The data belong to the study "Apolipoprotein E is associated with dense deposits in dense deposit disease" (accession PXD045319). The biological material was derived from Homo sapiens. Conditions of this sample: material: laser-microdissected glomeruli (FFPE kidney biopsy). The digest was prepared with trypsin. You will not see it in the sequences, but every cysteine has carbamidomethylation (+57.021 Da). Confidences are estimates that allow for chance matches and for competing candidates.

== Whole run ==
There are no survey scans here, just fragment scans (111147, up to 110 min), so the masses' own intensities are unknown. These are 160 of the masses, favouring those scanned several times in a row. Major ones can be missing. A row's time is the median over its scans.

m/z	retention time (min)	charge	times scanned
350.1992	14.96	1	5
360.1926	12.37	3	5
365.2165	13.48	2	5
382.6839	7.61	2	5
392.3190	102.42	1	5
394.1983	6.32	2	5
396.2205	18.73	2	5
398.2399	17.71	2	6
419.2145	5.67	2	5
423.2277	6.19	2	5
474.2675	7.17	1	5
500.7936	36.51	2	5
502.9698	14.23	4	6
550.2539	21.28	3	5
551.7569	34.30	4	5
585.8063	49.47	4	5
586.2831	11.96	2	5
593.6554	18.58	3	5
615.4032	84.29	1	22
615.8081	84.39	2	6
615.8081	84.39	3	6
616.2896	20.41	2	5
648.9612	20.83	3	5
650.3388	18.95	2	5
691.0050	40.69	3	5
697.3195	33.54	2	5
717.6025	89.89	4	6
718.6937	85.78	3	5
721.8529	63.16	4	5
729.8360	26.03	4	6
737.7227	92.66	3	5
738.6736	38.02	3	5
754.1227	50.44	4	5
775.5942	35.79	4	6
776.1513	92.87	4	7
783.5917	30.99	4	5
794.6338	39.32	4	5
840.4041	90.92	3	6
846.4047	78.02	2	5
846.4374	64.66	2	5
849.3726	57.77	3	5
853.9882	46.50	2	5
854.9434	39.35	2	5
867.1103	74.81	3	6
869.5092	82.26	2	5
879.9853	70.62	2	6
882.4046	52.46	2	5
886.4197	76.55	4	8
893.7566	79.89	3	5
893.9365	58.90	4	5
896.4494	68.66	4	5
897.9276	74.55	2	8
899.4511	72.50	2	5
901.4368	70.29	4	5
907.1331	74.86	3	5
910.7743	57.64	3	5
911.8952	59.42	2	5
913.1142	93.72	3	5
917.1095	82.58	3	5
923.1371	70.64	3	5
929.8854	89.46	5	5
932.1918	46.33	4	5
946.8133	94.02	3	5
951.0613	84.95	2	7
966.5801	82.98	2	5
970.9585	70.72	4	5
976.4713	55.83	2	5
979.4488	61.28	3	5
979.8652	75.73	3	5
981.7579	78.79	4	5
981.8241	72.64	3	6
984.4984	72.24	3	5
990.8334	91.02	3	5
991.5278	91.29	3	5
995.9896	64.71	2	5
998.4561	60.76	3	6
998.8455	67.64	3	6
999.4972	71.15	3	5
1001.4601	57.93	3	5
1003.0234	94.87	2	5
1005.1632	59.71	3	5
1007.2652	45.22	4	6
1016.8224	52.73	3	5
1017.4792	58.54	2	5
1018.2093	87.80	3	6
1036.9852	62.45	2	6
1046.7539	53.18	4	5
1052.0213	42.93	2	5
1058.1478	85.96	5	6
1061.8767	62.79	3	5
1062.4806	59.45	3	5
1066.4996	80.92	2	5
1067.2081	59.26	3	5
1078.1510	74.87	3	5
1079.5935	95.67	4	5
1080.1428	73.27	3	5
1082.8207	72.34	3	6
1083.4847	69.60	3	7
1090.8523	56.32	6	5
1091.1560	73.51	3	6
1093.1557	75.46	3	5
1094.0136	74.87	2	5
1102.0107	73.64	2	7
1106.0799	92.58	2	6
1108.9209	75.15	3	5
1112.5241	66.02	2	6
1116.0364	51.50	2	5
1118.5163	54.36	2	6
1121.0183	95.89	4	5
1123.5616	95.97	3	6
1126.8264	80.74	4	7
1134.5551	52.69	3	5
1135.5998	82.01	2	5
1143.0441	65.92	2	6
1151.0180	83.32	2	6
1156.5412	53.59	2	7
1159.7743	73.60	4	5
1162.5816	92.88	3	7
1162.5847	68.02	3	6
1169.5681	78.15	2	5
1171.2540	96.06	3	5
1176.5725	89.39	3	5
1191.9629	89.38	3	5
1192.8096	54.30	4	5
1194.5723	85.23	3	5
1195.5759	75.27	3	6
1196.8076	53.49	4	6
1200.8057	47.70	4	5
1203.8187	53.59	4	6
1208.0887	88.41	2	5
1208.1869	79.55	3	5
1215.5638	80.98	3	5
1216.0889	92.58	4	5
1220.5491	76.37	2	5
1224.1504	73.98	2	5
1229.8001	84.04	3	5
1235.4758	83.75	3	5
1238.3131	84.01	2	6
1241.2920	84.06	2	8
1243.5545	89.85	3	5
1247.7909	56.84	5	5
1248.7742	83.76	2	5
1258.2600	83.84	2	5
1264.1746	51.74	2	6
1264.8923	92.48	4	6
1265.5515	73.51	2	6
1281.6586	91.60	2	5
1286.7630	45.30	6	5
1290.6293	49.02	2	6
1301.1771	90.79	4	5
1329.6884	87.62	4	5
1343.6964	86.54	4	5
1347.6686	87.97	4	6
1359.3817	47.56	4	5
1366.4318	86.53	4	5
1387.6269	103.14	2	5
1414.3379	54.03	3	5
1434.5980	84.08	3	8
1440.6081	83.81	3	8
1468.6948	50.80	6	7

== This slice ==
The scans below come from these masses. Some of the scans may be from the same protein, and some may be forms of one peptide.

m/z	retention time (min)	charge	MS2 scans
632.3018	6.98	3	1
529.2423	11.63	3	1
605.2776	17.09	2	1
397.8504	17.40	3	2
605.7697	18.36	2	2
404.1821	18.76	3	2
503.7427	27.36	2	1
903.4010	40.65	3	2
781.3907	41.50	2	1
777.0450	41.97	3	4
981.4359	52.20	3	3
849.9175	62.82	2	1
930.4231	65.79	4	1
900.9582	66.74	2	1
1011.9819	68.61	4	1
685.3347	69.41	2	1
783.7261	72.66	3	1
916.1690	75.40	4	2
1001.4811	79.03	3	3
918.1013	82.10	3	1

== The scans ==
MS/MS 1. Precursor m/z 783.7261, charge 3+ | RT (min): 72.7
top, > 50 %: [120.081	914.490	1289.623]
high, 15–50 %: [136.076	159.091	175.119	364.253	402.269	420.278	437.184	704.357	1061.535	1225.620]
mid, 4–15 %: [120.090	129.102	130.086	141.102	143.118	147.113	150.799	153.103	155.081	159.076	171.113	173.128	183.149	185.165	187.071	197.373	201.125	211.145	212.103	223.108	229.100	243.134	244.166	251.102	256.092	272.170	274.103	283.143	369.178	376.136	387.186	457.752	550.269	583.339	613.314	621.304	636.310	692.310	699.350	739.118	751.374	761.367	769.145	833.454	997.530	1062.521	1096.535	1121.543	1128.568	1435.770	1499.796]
Best match: SYWLASAAPLPMM(+15.99)PLSEEAIR
Confidence in the match: 85%
Other possibilities: none
Identified fragments:
immonium Y	136.076
internal-AS	159.076
immonium W	159.091
internal-LS-CO	173.128
y1	175.119
internal-PL-CO	183.149
internal-LS	201.125
internal-PL	211.145
a2	223.108
internal-PM	229.100
b2	251.102
internal-PMM(+15.99)	376.136
b3	437.184
y8^2	457.752
b4	550.269
b5	621.304
y11-H2O^2	636.310
y6	704.357
b7-H2O	761.367
y8	914.490
y9-CH4SO	997.530
y9	1061.535
y10-CH4SO	1128.568
y11-CH4SO	1225.620
y11	1289.623
y13-CH4SO	1435.770

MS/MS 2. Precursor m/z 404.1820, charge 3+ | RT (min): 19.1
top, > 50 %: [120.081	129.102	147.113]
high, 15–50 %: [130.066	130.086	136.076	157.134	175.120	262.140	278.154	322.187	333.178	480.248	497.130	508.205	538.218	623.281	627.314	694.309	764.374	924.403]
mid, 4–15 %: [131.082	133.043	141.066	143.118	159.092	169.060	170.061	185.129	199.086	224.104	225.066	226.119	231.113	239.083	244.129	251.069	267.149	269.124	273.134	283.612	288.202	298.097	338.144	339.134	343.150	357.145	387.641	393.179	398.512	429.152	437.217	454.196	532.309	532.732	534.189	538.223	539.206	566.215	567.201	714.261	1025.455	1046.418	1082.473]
Best match: QGTCHFFAN(+0.98)K
Confidence in the match: 99%
Other possibilities: none
Identified fragments:
immonium F	120.081
y1-H2O	129.102
y1-NH3	130.086
immonium C(cam)	133.043
y1	147.113
b2-NH3	169.060
y2-H2O	244.129
y2	262.140
b3-H2O	269.124
b5-H2O^2	283.612
internal-CH	298.097
y3	333.178
b6-H2O^2	357.145
b4-H2O	429.152
y7-NH3^2	454.196
y4	480.248
y9-H2O^2	532.732
b5-H2O	566.215
b5-NH3	567.201
y5	627.314
b6-NH3	714.261
y6	764.374
y7	924.403
y8	1025.455
b9-H2O	1046.418
y9	1082.473

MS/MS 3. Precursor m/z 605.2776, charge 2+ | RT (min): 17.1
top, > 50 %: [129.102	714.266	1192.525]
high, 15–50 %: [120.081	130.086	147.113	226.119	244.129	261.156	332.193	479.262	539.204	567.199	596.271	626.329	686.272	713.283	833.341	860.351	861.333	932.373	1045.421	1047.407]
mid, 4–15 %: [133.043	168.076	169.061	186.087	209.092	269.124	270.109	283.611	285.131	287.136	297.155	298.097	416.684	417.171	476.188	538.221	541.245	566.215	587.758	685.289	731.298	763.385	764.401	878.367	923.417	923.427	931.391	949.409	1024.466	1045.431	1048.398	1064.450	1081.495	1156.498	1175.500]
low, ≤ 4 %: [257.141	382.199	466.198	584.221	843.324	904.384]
Relative to scan 2, the neutral mass is about 0.98 Da lighter. The peaks in common include scan 2's y1. Moved by the same mass: that scan's y2 to 261.156, y3 to 332.193, y4 to 479.262, y5 to 626.329, y6 to 763.385.
Best match: QGTCHFFANK
Confidence in the match: 99%
Other possibilities: none
Identified fragments:
immonium F	120.081
y1-H2O	129.102
y1-NH3	130.086
immonium C(cam)	133.043
y1	147.113
b2-H2O	168.076
b2-NH3	169.061
b2	186.087
y2-NH3	244.129
y2	261.156
b3-H2O	269.124
b3-NH3	270.109
b5-H2O^2	283.611
b3	287.136
internal-CH	298.097
y3	332.193
y6^2	382.199
b8-H2O^2	466.198
y4	479.262
y9^2	541.245
b5-H2O	566.215
b5-NH3	567.199
b5	584.221
parent-H2O^2	596.271
y5	626.329
b6-H2O	713.283
b6-NH3	714.266
b6	731.298
y6	763.385
b7-H2O	860.351
b7-NH3	861.333
b7	878.367
y7	923.417
b8-H2O	931.391
b8-NH3	932.373
b8	949.409
y8	1024.466
b9-H2O	1045.431
y9-NH3	1064.450
y9	1081.495

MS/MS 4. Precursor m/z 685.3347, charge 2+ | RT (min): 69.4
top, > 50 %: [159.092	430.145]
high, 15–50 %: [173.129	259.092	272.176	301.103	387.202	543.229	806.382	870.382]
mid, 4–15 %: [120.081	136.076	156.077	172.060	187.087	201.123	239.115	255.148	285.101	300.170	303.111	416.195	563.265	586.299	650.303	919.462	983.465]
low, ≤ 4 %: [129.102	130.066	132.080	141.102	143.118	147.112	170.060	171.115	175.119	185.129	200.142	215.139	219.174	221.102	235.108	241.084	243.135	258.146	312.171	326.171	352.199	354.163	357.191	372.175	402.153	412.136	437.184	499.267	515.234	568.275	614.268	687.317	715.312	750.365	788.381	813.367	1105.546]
Best match: SLWIGYSFLM(+15.99)H
Confidence in the match: 99%
Other possibilities: none
Identified fragments:
immonium F	120.081
immonium Y	136.076
internal-IG-CO	143.118
y1	156.077
immonium W	159.092
internal-IG	171.115
a2	173.129
b2	201.123
internal-SF	235.108
y2-CH4SO	239.115
internal-LW-CO	272.176
y2-H2O	285.101
internal-LW	300.170
y2	303.111
y3-CH4SO	352.199
internal-WIG	357.191
b3	387.202
y3	416.195
y4-CH4SO	499.267
y4	563.265
y5-CH4SO	586.299
y5	650.303
y7-CH4SO	806.382
y6	813.367
y7	870.382
y8-CH4SO	919.462
y8	983.465
y9-CH4SO	1105.546

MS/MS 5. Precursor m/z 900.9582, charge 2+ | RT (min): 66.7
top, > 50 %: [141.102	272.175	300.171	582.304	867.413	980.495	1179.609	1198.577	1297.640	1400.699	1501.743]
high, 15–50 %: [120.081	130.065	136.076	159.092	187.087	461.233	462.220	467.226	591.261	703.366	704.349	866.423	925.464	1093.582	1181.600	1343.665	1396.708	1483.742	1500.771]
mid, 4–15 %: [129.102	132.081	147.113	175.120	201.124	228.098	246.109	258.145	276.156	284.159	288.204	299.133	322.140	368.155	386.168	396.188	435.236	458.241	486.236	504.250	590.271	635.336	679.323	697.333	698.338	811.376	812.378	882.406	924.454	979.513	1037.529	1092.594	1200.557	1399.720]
Best match: LWTGYSLLYLEGQ(+0.98)EK
Confidence in the match: 95%
Other possibilities: none
Identified fragments:
y1-H2O	129.102
immonium Y	136.076
y1	147.113
immonium W	159.092
internal-SL	201.124
y2-H2O	258.145
a2	272.175
y2	276.156
b2	300.171
internal-TGY	322.140
b4	458.241
y4	462.220
y10-NH3^2	582.304
y5	591.261
y6	704.349
y7	867.413
y8	980.495
y9	1093.582
y11	1343.665
b12	1396.708
y12	1400.699
y13-H2O	1483.742
y13	1501.743

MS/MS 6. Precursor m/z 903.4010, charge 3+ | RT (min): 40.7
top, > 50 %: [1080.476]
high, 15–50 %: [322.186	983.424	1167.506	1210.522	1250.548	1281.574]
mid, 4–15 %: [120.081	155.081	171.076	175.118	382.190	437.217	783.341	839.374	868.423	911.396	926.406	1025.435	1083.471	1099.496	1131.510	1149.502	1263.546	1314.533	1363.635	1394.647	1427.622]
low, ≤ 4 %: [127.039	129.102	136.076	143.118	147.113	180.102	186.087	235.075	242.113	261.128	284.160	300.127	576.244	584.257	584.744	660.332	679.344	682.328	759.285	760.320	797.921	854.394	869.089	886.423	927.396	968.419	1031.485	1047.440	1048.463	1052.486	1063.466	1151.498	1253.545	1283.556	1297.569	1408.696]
Best match: LMHTGAGDQGGGQALM(+15.99)SPGSCLEDFR
Confidence in the match: 99%
Other possibilities: none
Identified fragments:
immonium F	120.081
internal-PG	155.081
y1	175.118
internal-QG	186.087
internal-M(+15.99)S	235.075
internal-SPG	242.113
internal-LM(+15.99)	261.128
internal-QGGG	300.127
y2	322.186
b3	382.190
y3	437.217
y10^2	584.257
y5	679.344
b8	783.341
y6	839.374
b18-H2O^2	854.394
b9	911.396
y7	926.406
b10	968.419
y8	983.424
b11	1025.435
y9-NH3	1063.466
y9	1080.476
y10-H2O	1149.502
y10	1167.506
b13	1210.522
y11-CH4SO	1250.548
b14-H2O	1263.546
b14	1281.574
y11	1314.533
y12-CH4SO	1363.635
b15	1394.647
y12	1427.622

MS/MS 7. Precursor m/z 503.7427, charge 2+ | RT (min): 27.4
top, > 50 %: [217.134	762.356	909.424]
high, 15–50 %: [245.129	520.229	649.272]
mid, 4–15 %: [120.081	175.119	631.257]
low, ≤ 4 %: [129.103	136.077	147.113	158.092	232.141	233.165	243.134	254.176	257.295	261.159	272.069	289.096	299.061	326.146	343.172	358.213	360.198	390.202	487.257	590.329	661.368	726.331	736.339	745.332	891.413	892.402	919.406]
Best match: PFLECQGR
Confidence in the match: 99%
Other possibilities: none
Identified fragments:
immonium F	120.081
y1-NH3	158.092
y1	175.119
a2	217.134
y2	232.141
internal-FL-CO	233.165
internal-LE	243.134
b2	245.129
internal-FL	261.159
internal-CQ	289.096
y3-NH3	343.172
b3	358.213
y3	360.198
internal-FLE	390.202
b4	487.257
y4	520.229
y5-H2O	631.257
y5	649.272
y6-NH3	745.332
y6	762.356
y7-H2O	891.413
y7-NH3	892.402
y7	909.424

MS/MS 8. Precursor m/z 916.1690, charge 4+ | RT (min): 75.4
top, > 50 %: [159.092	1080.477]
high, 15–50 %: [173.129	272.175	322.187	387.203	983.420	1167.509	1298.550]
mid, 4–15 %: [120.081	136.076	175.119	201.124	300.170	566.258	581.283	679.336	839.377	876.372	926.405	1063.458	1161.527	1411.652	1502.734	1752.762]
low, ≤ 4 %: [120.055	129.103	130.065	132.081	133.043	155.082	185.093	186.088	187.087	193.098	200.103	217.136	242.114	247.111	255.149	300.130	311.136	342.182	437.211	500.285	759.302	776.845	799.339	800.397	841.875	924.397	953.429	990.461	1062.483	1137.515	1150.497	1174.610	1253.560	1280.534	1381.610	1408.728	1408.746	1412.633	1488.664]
Against scan 6, the neutral mass is about 953.47 Da heavier. Shared peaks include that scan's y2, y3, y5, y6, y7, y8, y9 and y10.
Best match: SLWIGYSFLM(+15.99)HTGAGDQGGGQALMSPGSCLEDFR
Confidence in the match: 90%
Other possibilities: none
Identified fragments:
immonium F	120.081
immonium C(cam)	133.043
immonium Y	136.076
internal-PG	155.082
immonium W	159.092
a2	173.129
y1	175.119
internal-SP	185.093
internal-QG	186.088
internal-QA	200.103
b2	201.124
internal-SPG	242.114
internal-LW-CO	272.175
internal-QGGG	300.130
internal-LW	300.170
y2	322.187
b3	387.203
y3	437.211
b4	500.285
y4	566.258
y5	679.336
y6	839.377
y7	926.405
y8	983.420
y9-H2O	1062.483
y9-NH3	1063.458
y9	1080.477
y10-NH3	1150.497
y10	1167.509
y11-H2O	1280.534
y11	1298.550
y12	1411.652

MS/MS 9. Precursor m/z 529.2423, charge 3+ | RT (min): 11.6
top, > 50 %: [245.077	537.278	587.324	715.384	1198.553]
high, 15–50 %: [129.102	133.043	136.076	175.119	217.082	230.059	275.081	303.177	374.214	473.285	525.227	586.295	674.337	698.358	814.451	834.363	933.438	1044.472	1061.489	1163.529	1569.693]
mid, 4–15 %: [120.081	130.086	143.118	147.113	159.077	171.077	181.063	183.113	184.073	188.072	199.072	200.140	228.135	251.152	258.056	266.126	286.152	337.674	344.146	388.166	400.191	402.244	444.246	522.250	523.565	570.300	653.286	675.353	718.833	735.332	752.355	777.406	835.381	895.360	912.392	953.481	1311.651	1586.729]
Best match: CNIHQVCHYAQR
Confidence in the match: 99%
Other possibilities: none
Identified fragments:
a1	133.043
immonium Y	136.076
y1	175.119
internal-NI-CO	200.140
internal-NI	228.135
internal-IH	251.152
b2-NH3	258.056
internal-HQ	266.126
b2	275.081
y2-NH3	286.152
y2	303.177
y5^2	337.674
y3	374.214
b3	388.166
y9^3	400.191
parent-NH3^3	523.565
b4	525.227
y4	537.278
b5	653.286
y5	674.337
b6-NH3	735.332
b6	752.355
y6	834.363
b7-NH3	895.360
b7	912.392
y7	933.438
y8-NH3	1044.472
y8	1061.489
y9	1198.553
y10	1311.651

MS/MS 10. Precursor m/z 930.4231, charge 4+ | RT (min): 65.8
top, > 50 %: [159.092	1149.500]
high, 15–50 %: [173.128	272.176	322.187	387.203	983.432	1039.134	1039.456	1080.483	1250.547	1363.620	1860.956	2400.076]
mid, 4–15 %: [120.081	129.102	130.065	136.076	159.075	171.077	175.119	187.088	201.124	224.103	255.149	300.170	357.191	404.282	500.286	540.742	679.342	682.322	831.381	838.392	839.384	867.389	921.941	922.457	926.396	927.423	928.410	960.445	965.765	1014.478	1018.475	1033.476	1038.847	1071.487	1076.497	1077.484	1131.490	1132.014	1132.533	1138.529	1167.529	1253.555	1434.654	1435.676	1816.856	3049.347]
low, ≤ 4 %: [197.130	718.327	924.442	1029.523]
Best match: none found

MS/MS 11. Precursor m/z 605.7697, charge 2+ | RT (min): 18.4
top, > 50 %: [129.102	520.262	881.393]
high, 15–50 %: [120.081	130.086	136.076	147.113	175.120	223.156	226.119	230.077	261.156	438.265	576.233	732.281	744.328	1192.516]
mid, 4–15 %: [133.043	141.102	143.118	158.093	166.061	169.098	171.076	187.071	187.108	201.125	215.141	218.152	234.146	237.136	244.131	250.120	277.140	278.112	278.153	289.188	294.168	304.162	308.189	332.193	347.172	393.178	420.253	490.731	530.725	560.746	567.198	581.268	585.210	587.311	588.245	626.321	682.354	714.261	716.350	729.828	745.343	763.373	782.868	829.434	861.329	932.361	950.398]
Against scan 3, the neutral mass is about 0.98 Da heavier. The peaks in common include that scan's y1, y2 and y3. Shifted by that mass: scan 3's b2 to 187.071, b5 to 585.210, b6 to 732.281.
Best match: Q(+0.98)GTCHFFANK
Confidence in the match: 98%
Other possibilities: none
Identified fragments:
immonium F	120.081
y1-H2O	129.102
y1-NH3	130.086
immonium C(cam)	133.043
y1	147.113
b2	187.071
y2-NH3	244.131
y2	261.156
y3	332.193
b5-H2O	567.198
b5	585.210
b6-H2O	714.261
b6	732.281
b7-H2O	861.329

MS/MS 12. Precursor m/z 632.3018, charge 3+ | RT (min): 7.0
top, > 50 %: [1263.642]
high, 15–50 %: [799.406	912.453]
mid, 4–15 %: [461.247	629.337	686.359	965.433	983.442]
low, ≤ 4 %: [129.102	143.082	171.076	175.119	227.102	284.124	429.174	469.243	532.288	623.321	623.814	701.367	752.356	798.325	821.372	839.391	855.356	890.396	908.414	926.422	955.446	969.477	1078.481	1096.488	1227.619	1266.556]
Best match: KGP(+15.99)P(+15.99)GP(+15.99)P(+15.99)GSSGP(+15.99)P(+15.99)GPAGATGR
Confidence in the match: 70%
Other possibilities: none
Identified fragments:
internal-GP(+15.99)-CO	143.082
internal-GP(+15.99)	171.076
y1	175.119
internal-P(+15.99)P(+15.99)	227.102
internal-GP(+15.99)P(+15.99)	284.124
y5	461.247
b5	469.243
y6	532.288
y7	629.337
y8	686.359
b8	752.356
y9	799.406
b9-H2O	821.372
b9	839.391
b10-H2O	908.414
y10	912.453
b10	926.422
a11	955.446
b11-H2O	965.433
y11	969.477
b11	983.442
b12-H2O	1078.481
b12	1096.488
b14	1266.556

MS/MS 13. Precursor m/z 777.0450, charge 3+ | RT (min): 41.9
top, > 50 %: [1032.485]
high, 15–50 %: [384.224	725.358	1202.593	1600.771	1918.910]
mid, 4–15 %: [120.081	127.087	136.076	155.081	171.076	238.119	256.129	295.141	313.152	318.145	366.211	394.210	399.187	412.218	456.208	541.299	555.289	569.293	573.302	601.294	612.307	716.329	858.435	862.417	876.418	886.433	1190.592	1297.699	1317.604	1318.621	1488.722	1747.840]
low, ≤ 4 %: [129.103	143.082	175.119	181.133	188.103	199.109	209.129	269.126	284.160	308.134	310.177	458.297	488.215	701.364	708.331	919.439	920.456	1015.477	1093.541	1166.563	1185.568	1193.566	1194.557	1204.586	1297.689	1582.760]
Best match: GPTGVP(+15.99)GFP(+15.99)GLDGIP(+15.99)GHP(+15.99)GP(+15.99)P(+15.99)GPR
Confidence in the match: 35%
Other possibilities: GPTGVP(+15.99)GFP(+15.99)GLDGIP(+15.99)GHP(+15.99)GPP(+15.99)GP(+15.99)R (prob. 35%)
Same sequence; the site is what is uncertain.
Identified fragments (top candidate):
immonium F	120.081
a2	127.087
internal-P(+15.99)G-CO	143.082
b2	155.081
internal-P(+15.99)G	171.076
y1	175.119
internal-PT	199.109
b3-H2O	238.119
b3	256.129
internal-P(+15.99)GL	284.160
b4-H2O	295.141
internal-P(+15.99)GH	308.134
b4	313.152
internal-P(+15.99)GF	318.145
a5	384.224
b5-H2O	394.210
internal-P(+15.99)GLD	399.187
b5	412.218
internal-P(+15.99)GLDG	456.208
internal-P(+15.99)GFP(+15.99)G	488.215
y5	555.289
internal-P(+15.99)GLDGI	569.293
internal-P(+15.99)GFP(+15.99)GL	601.294
y6	612.307
y7-NH3	708.331
y7	725.358
y8	862.417
y9	919.439
y10	1032.485
y12-NH3	1185.568
y12	1202.593
y16-H2O	1582.760
y16	1600.771
y17	1747.840

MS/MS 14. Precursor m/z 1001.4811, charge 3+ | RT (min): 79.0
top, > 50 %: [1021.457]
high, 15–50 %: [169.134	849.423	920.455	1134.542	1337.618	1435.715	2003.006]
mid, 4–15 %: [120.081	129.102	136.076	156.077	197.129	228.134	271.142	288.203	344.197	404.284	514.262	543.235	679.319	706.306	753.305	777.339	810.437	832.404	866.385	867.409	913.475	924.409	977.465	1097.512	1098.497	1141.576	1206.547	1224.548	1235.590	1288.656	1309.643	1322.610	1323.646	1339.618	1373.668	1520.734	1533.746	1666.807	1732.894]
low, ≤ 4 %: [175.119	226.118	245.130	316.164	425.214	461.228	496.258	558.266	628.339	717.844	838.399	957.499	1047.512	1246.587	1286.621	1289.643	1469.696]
Best match: AHNQDLGLAGSCLPVFSTLPFAYCNIH
Confidence in the match: 99%
Other possibilities: none
Identified fragments:
immonium F	120.081
immonium Y	136.076
y1	156.077
internal-PV-CO	169.134
internal-PV	197.129
internal-NI	228.134
internal-PF	245.130
internal-PFA	316.164
internal-PVF	344.197
b8^2	425.214
y4	543.235
b6	679.319
y5	706.306
b14^2	717.844
internal-PFAYCN	753.305
y6	777.339
b8-NH3	832.404
b8	849.423
b9	920.455
y7	924.409
b10	977.465
y8	1021.457
y9	1134.542
b12-H2O	1206.547
b12	1224.548
y10	1235.590
y11	1322.610
b13	1337.618
y12	1469.696
b15	1533.746

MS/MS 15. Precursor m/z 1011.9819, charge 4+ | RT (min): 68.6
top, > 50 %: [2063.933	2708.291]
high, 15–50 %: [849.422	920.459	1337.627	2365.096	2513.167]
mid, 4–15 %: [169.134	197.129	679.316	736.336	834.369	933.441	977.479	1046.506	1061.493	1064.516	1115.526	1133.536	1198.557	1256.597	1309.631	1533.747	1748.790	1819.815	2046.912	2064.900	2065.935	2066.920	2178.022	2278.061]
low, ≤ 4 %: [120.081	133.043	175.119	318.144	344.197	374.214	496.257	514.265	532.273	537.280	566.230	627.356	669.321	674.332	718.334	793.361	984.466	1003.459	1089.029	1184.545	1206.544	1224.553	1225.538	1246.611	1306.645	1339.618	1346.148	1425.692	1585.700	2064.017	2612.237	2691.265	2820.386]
Compared with scan 14, this peptide measures about 1042.48 Da heavier. The peaks in common include that scan's b6, b8, b9, b10, b12, b13 and b15. Shifted by that mass: that scan's y1 to 1198.557 (y9 here), y4 to 1585.700 (y12 here), y5 to 1748.790 (y13 here), y6 to 1819.815 (y14 here), y8 to 2063.933 (y16 here).
Best match: AHNQDLGLAGSCLPVFSTLPFAYCNIHQVCHYAQR
Confidence in the match: 98%
Other possibilities: none
Identified fragments:
immonium F	120.081
immonium C(cam)	133.043
internal-PV-CO	169.134
y1	175.119
internal-PV	197.129
internal-PVF	344.197
y3	374.214
y4	537.280
b5	566.230
b13^2	669.321
y5	674.332
b6	679.316
b7-H2O	718.334
b7	736.336
y12^2	793.361
y6	834.369
b8	849.422
b9	920.459
y7	933.441
b10	977.479
b11-H2O	1046.506
y8	1061.493
b11	1064.516
y9	1198.557
b12-H2O	1206.544
b12	1224.553
y20^2	1256.597
a13	1309.631
b13	1337.627
y22-NH3^2	1346.148
y11	1425.692
b15	1533.747
y12	1585.700
y13	1748.790
y14	1819.815
y16-NH3	2046.912
y16	2063.933
y18	2278.061
y19	2365.096
y22-NH3	2691.265
y22	2708.291

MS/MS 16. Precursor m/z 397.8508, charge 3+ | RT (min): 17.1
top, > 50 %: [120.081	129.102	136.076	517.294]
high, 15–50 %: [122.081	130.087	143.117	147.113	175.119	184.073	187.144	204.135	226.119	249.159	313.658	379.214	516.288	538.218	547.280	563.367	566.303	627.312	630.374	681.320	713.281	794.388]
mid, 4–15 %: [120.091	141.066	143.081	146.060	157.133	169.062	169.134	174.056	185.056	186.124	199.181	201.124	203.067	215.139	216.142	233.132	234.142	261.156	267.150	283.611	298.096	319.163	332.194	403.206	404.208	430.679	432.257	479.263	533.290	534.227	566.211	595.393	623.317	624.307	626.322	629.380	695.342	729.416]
Compared with scan 3, the neutral mass is about 18.01 Da lighter. The peaks in common include scan 3's y1, y2, y3, y4 and y5. Moved by the same mass: that scan's b5 to 566.211, b6 to 713.281.
Best match: QGT(-18.01)CHFFANK
Confidence in the match: 55%
Other possibilities: none
Identified fragments:
immonium F	120.081
y1-H2O	129.102
y1-NH3	130.087
y1	147.113
b2-NH3	169.062
y2	261.156
b5^2	283.611
y3	332.194
b7^2	430.679
y4	479.263
a5	538.218
b5	566.211
y5	626.322
b6	713.281

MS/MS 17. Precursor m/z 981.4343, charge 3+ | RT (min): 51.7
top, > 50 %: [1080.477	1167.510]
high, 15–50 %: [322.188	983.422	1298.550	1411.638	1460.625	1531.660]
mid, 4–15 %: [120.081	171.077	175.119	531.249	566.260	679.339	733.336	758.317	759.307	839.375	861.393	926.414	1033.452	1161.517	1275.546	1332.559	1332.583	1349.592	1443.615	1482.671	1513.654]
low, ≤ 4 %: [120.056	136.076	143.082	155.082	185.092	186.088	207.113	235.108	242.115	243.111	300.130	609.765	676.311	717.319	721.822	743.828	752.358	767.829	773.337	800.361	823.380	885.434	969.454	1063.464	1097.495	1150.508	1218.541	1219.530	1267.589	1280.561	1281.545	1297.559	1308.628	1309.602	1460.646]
Compared with scan 6, the neutral mass is about 234.10 Da heavier. The peaks in common include scan 6's y1, y2, y5, y6, y7, y8, y9 and y10.
Best match: SFLM(+15.99)HTGAGDQGGGQALMSPGSCLEDFR
Confidence in the match: 98%
Other possibilities: none
Identified fragments:
immonium F	120.081
internal-PG	155.082
y1	175.119
internal-SP	185.092
internal-QG	186.088
a2	207.113
b2	235.108
internal-SPG	242.115
internal-QGG	243.111
internal-QGGG	300.130
y2	322.188
y4	566.260
b12^2	609.765
y5	679.339
b6	733.336
y6	839.375
b8	861.393
y7	926.414
y8	983.422
b10	1033.452
y9-NH3	1063.464
y9	1080.477
y10	1167.510
b13	1275.546
y11	1298.550
b14	1332.559
y12	1411.638
b15-NH3	1443.615
b15	1460.625
y13	1482.671
b16-H2O	1513.654
b16	1531.660

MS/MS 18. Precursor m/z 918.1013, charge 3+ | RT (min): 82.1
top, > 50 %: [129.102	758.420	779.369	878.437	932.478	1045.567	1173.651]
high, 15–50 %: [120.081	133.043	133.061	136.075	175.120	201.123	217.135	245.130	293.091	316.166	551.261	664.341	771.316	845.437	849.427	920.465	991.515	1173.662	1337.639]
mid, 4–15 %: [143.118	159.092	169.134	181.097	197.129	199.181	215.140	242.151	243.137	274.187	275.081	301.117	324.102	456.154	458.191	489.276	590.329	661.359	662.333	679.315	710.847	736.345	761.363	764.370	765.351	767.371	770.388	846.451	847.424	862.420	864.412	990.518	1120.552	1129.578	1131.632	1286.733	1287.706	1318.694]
Against scan 14, the neutral mass is about 250.14 Da lighter. The peaks in common include that scan's b6, b8, b9 and b13. Shifted by that mass: scan 14's y4 to 293.091 (y2 here), y8 to 771.316 (y6 here).
Best match: AHNQDLGLAGSCLPVFSTLPFAYCN
Confidence in the match: 90%
Other possibilities: none
Identified fragments:
immonium F	120.081
immonium C(cam)	133.043
y1	133.061
immonium Y	136.075
internal-GLA	242.151
y2-H2O	275.081
y2	293.091
internal-PFA	316.166
y3	456.154
b6	679.315
b7	736.345
b15^2	767.371
y6	771.316
b8	849.427
b9	920.465
b13	1337.639

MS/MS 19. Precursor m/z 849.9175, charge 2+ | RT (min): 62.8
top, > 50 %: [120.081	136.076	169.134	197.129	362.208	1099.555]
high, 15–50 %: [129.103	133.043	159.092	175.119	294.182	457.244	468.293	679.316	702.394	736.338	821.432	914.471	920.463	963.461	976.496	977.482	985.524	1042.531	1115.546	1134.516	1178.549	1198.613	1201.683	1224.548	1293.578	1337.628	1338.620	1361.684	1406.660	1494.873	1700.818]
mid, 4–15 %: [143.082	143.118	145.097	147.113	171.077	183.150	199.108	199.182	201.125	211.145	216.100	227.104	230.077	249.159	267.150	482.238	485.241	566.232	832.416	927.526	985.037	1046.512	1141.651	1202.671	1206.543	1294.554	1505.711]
Relative to scan 18, the neutral mass is about 1053.46 Da lighter. Shared peaks include that scan's b6, b7, b9 and b13.
Best match: AHNQDLGLAGSCLPVF
Confidence in the match: 90%
Other possibilities: none
Identified fragments:
immonium F	120.081
immonium C(cam)	133.043
internal-AGS	216.100
y3	362.208
b5	566.232
b6	679.316
b7	736.338
b9	920.463
b10	977.482
b11-H2O	1046.512
b12-H2O	1206.543
b12	1224.548
b13	1337.628
b13 iso1	1338.620

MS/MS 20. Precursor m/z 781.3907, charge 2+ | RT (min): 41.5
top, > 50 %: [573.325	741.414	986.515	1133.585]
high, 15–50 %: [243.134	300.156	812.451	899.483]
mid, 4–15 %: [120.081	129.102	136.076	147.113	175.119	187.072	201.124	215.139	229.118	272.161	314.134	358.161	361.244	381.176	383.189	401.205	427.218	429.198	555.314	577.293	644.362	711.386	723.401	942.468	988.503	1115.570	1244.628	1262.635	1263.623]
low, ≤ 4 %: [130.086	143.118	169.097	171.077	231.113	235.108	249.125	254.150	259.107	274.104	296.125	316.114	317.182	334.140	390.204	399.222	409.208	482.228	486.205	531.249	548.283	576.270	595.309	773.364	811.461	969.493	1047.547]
Best match: ADLQ(+0.98)FSSAPAPDTLK
Confidence in the match: 99%
Other possibilities: none
Identified fragments:
immonium F	120.081
y1-H2O	129.102
y1-NH3	130.086
y1	147.113
internal-AP	169.097
b2	187.072
internal-DL-CO	201.124
internal-TL	215.139
internal-DL	229.118
internal-FS	235.108
internal-LQ(+0.98)	243.134
a3	272.161
internal-PDT-H2O	296.125
b3	300.156
internal-PDT	314.134
internal-DLQ(+0.98)	358.161
y3	361.244
internal-PAPD	381.176
internal-LQ(+0.98)F	390.204
a4	401.205
internal-PDTL	427.218
b4	429.198
internal-PAPDT	482.228
y5-H2O	555.314
y5	573.325
b5	576.270
internal-PAPDTL	595.309
y6	644.362
y7-H2O	723.401
y7	741.414
y8	812.451
y9	899.483
y10-NH3	969.493
y10	986.515
y11-H2O	1115.570
y11	1133.585
y12-H2O	1244.628
y12	1262.635

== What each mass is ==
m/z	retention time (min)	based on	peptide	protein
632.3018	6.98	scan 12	KGP(+15.99)P(+15.99)GP(+15.99)P(+15.99)GSSGP(+15.99)P(+15.99)GPAGATGR (uncertain)	COL4A4, if the peptide is right
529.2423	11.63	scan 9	CNIHQVCHYAQR	COL4A4
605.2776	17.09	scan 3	QGTCHFFANK	COL4A4
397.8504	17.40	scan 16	QGT(-18.01)CHFFANK (uncertain)	COL4A4, if the peptide is right
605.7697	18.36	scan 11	Q(+0.98)GTCHFFANK	COL4A4
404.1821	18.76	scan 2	QGTCHFFAN(+0.98)K	COL4A4
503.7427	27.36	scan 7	PFLECQGR	COL4A4
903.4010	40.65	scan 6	LMHTGAGDQGGGQALM(+15.99)SPGSCLEDFR	COL4A4
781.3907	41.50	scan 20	ADLQ(+0.98)FSSAPAPDTLK	COL4A4
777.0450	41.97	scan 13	GPTGVP(+15.99)GFP(+15.99)GLDGIP(+15.99)GHP(+15.99)GP(+15.99)P(+15.99)GPR (only a guess)	COL4A4, if the peptide is right
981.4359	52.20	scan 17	SFLM(+15.99)HTGAGDQGGGQALMSPGSCLEDFR	COL4A4
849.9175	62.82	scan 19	AHNQDLGLAGSCLPVF	COL4A4
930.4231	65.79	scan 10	no label	-
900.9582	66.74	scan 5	LWTGYSLLYLEGQ(+0.98)EK	COL4A4
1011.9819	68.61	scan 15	AHNQDLGLAGSCLPVFSTLPFAYCNIHQVCHYAQR	COL4A4
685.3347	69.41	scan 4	SLWIGYSFLM(+15.99)H	COL4A4 (or a close relative)
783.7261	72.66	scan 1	SYWLASAAPLPMM(+15.99)PLSEEAIR	COL4A4
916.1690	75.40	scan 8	SLWIGYSFLM(+15.99)HTGAGDQGGGQALMSPGSCLEDFR	COL4A4
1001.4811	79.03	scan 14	AHNQDLGLAGSCLPVFSTLPFAYCNIH	COL4A4
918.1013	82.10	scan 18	AHNQDLGLAGSCLPVFSTLPFAYCN	COL4A4

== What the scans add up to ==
- Scans 1, 2, 3, 4, 5, 6, 7, 8, 9, 11, 14, 15, 17, 18, 19 and 20: 14 peptides of Collagen alpha-4(IV) chain (COL4A4, P53420). These scans cover residues 1487-1536, 1540-1560, 1594-1627, 1630-1647 and 1657-1671 of its 1690 residues. 1 of the peptides could also come from a close relative. Scans 12, 13 and 16 may belong here too.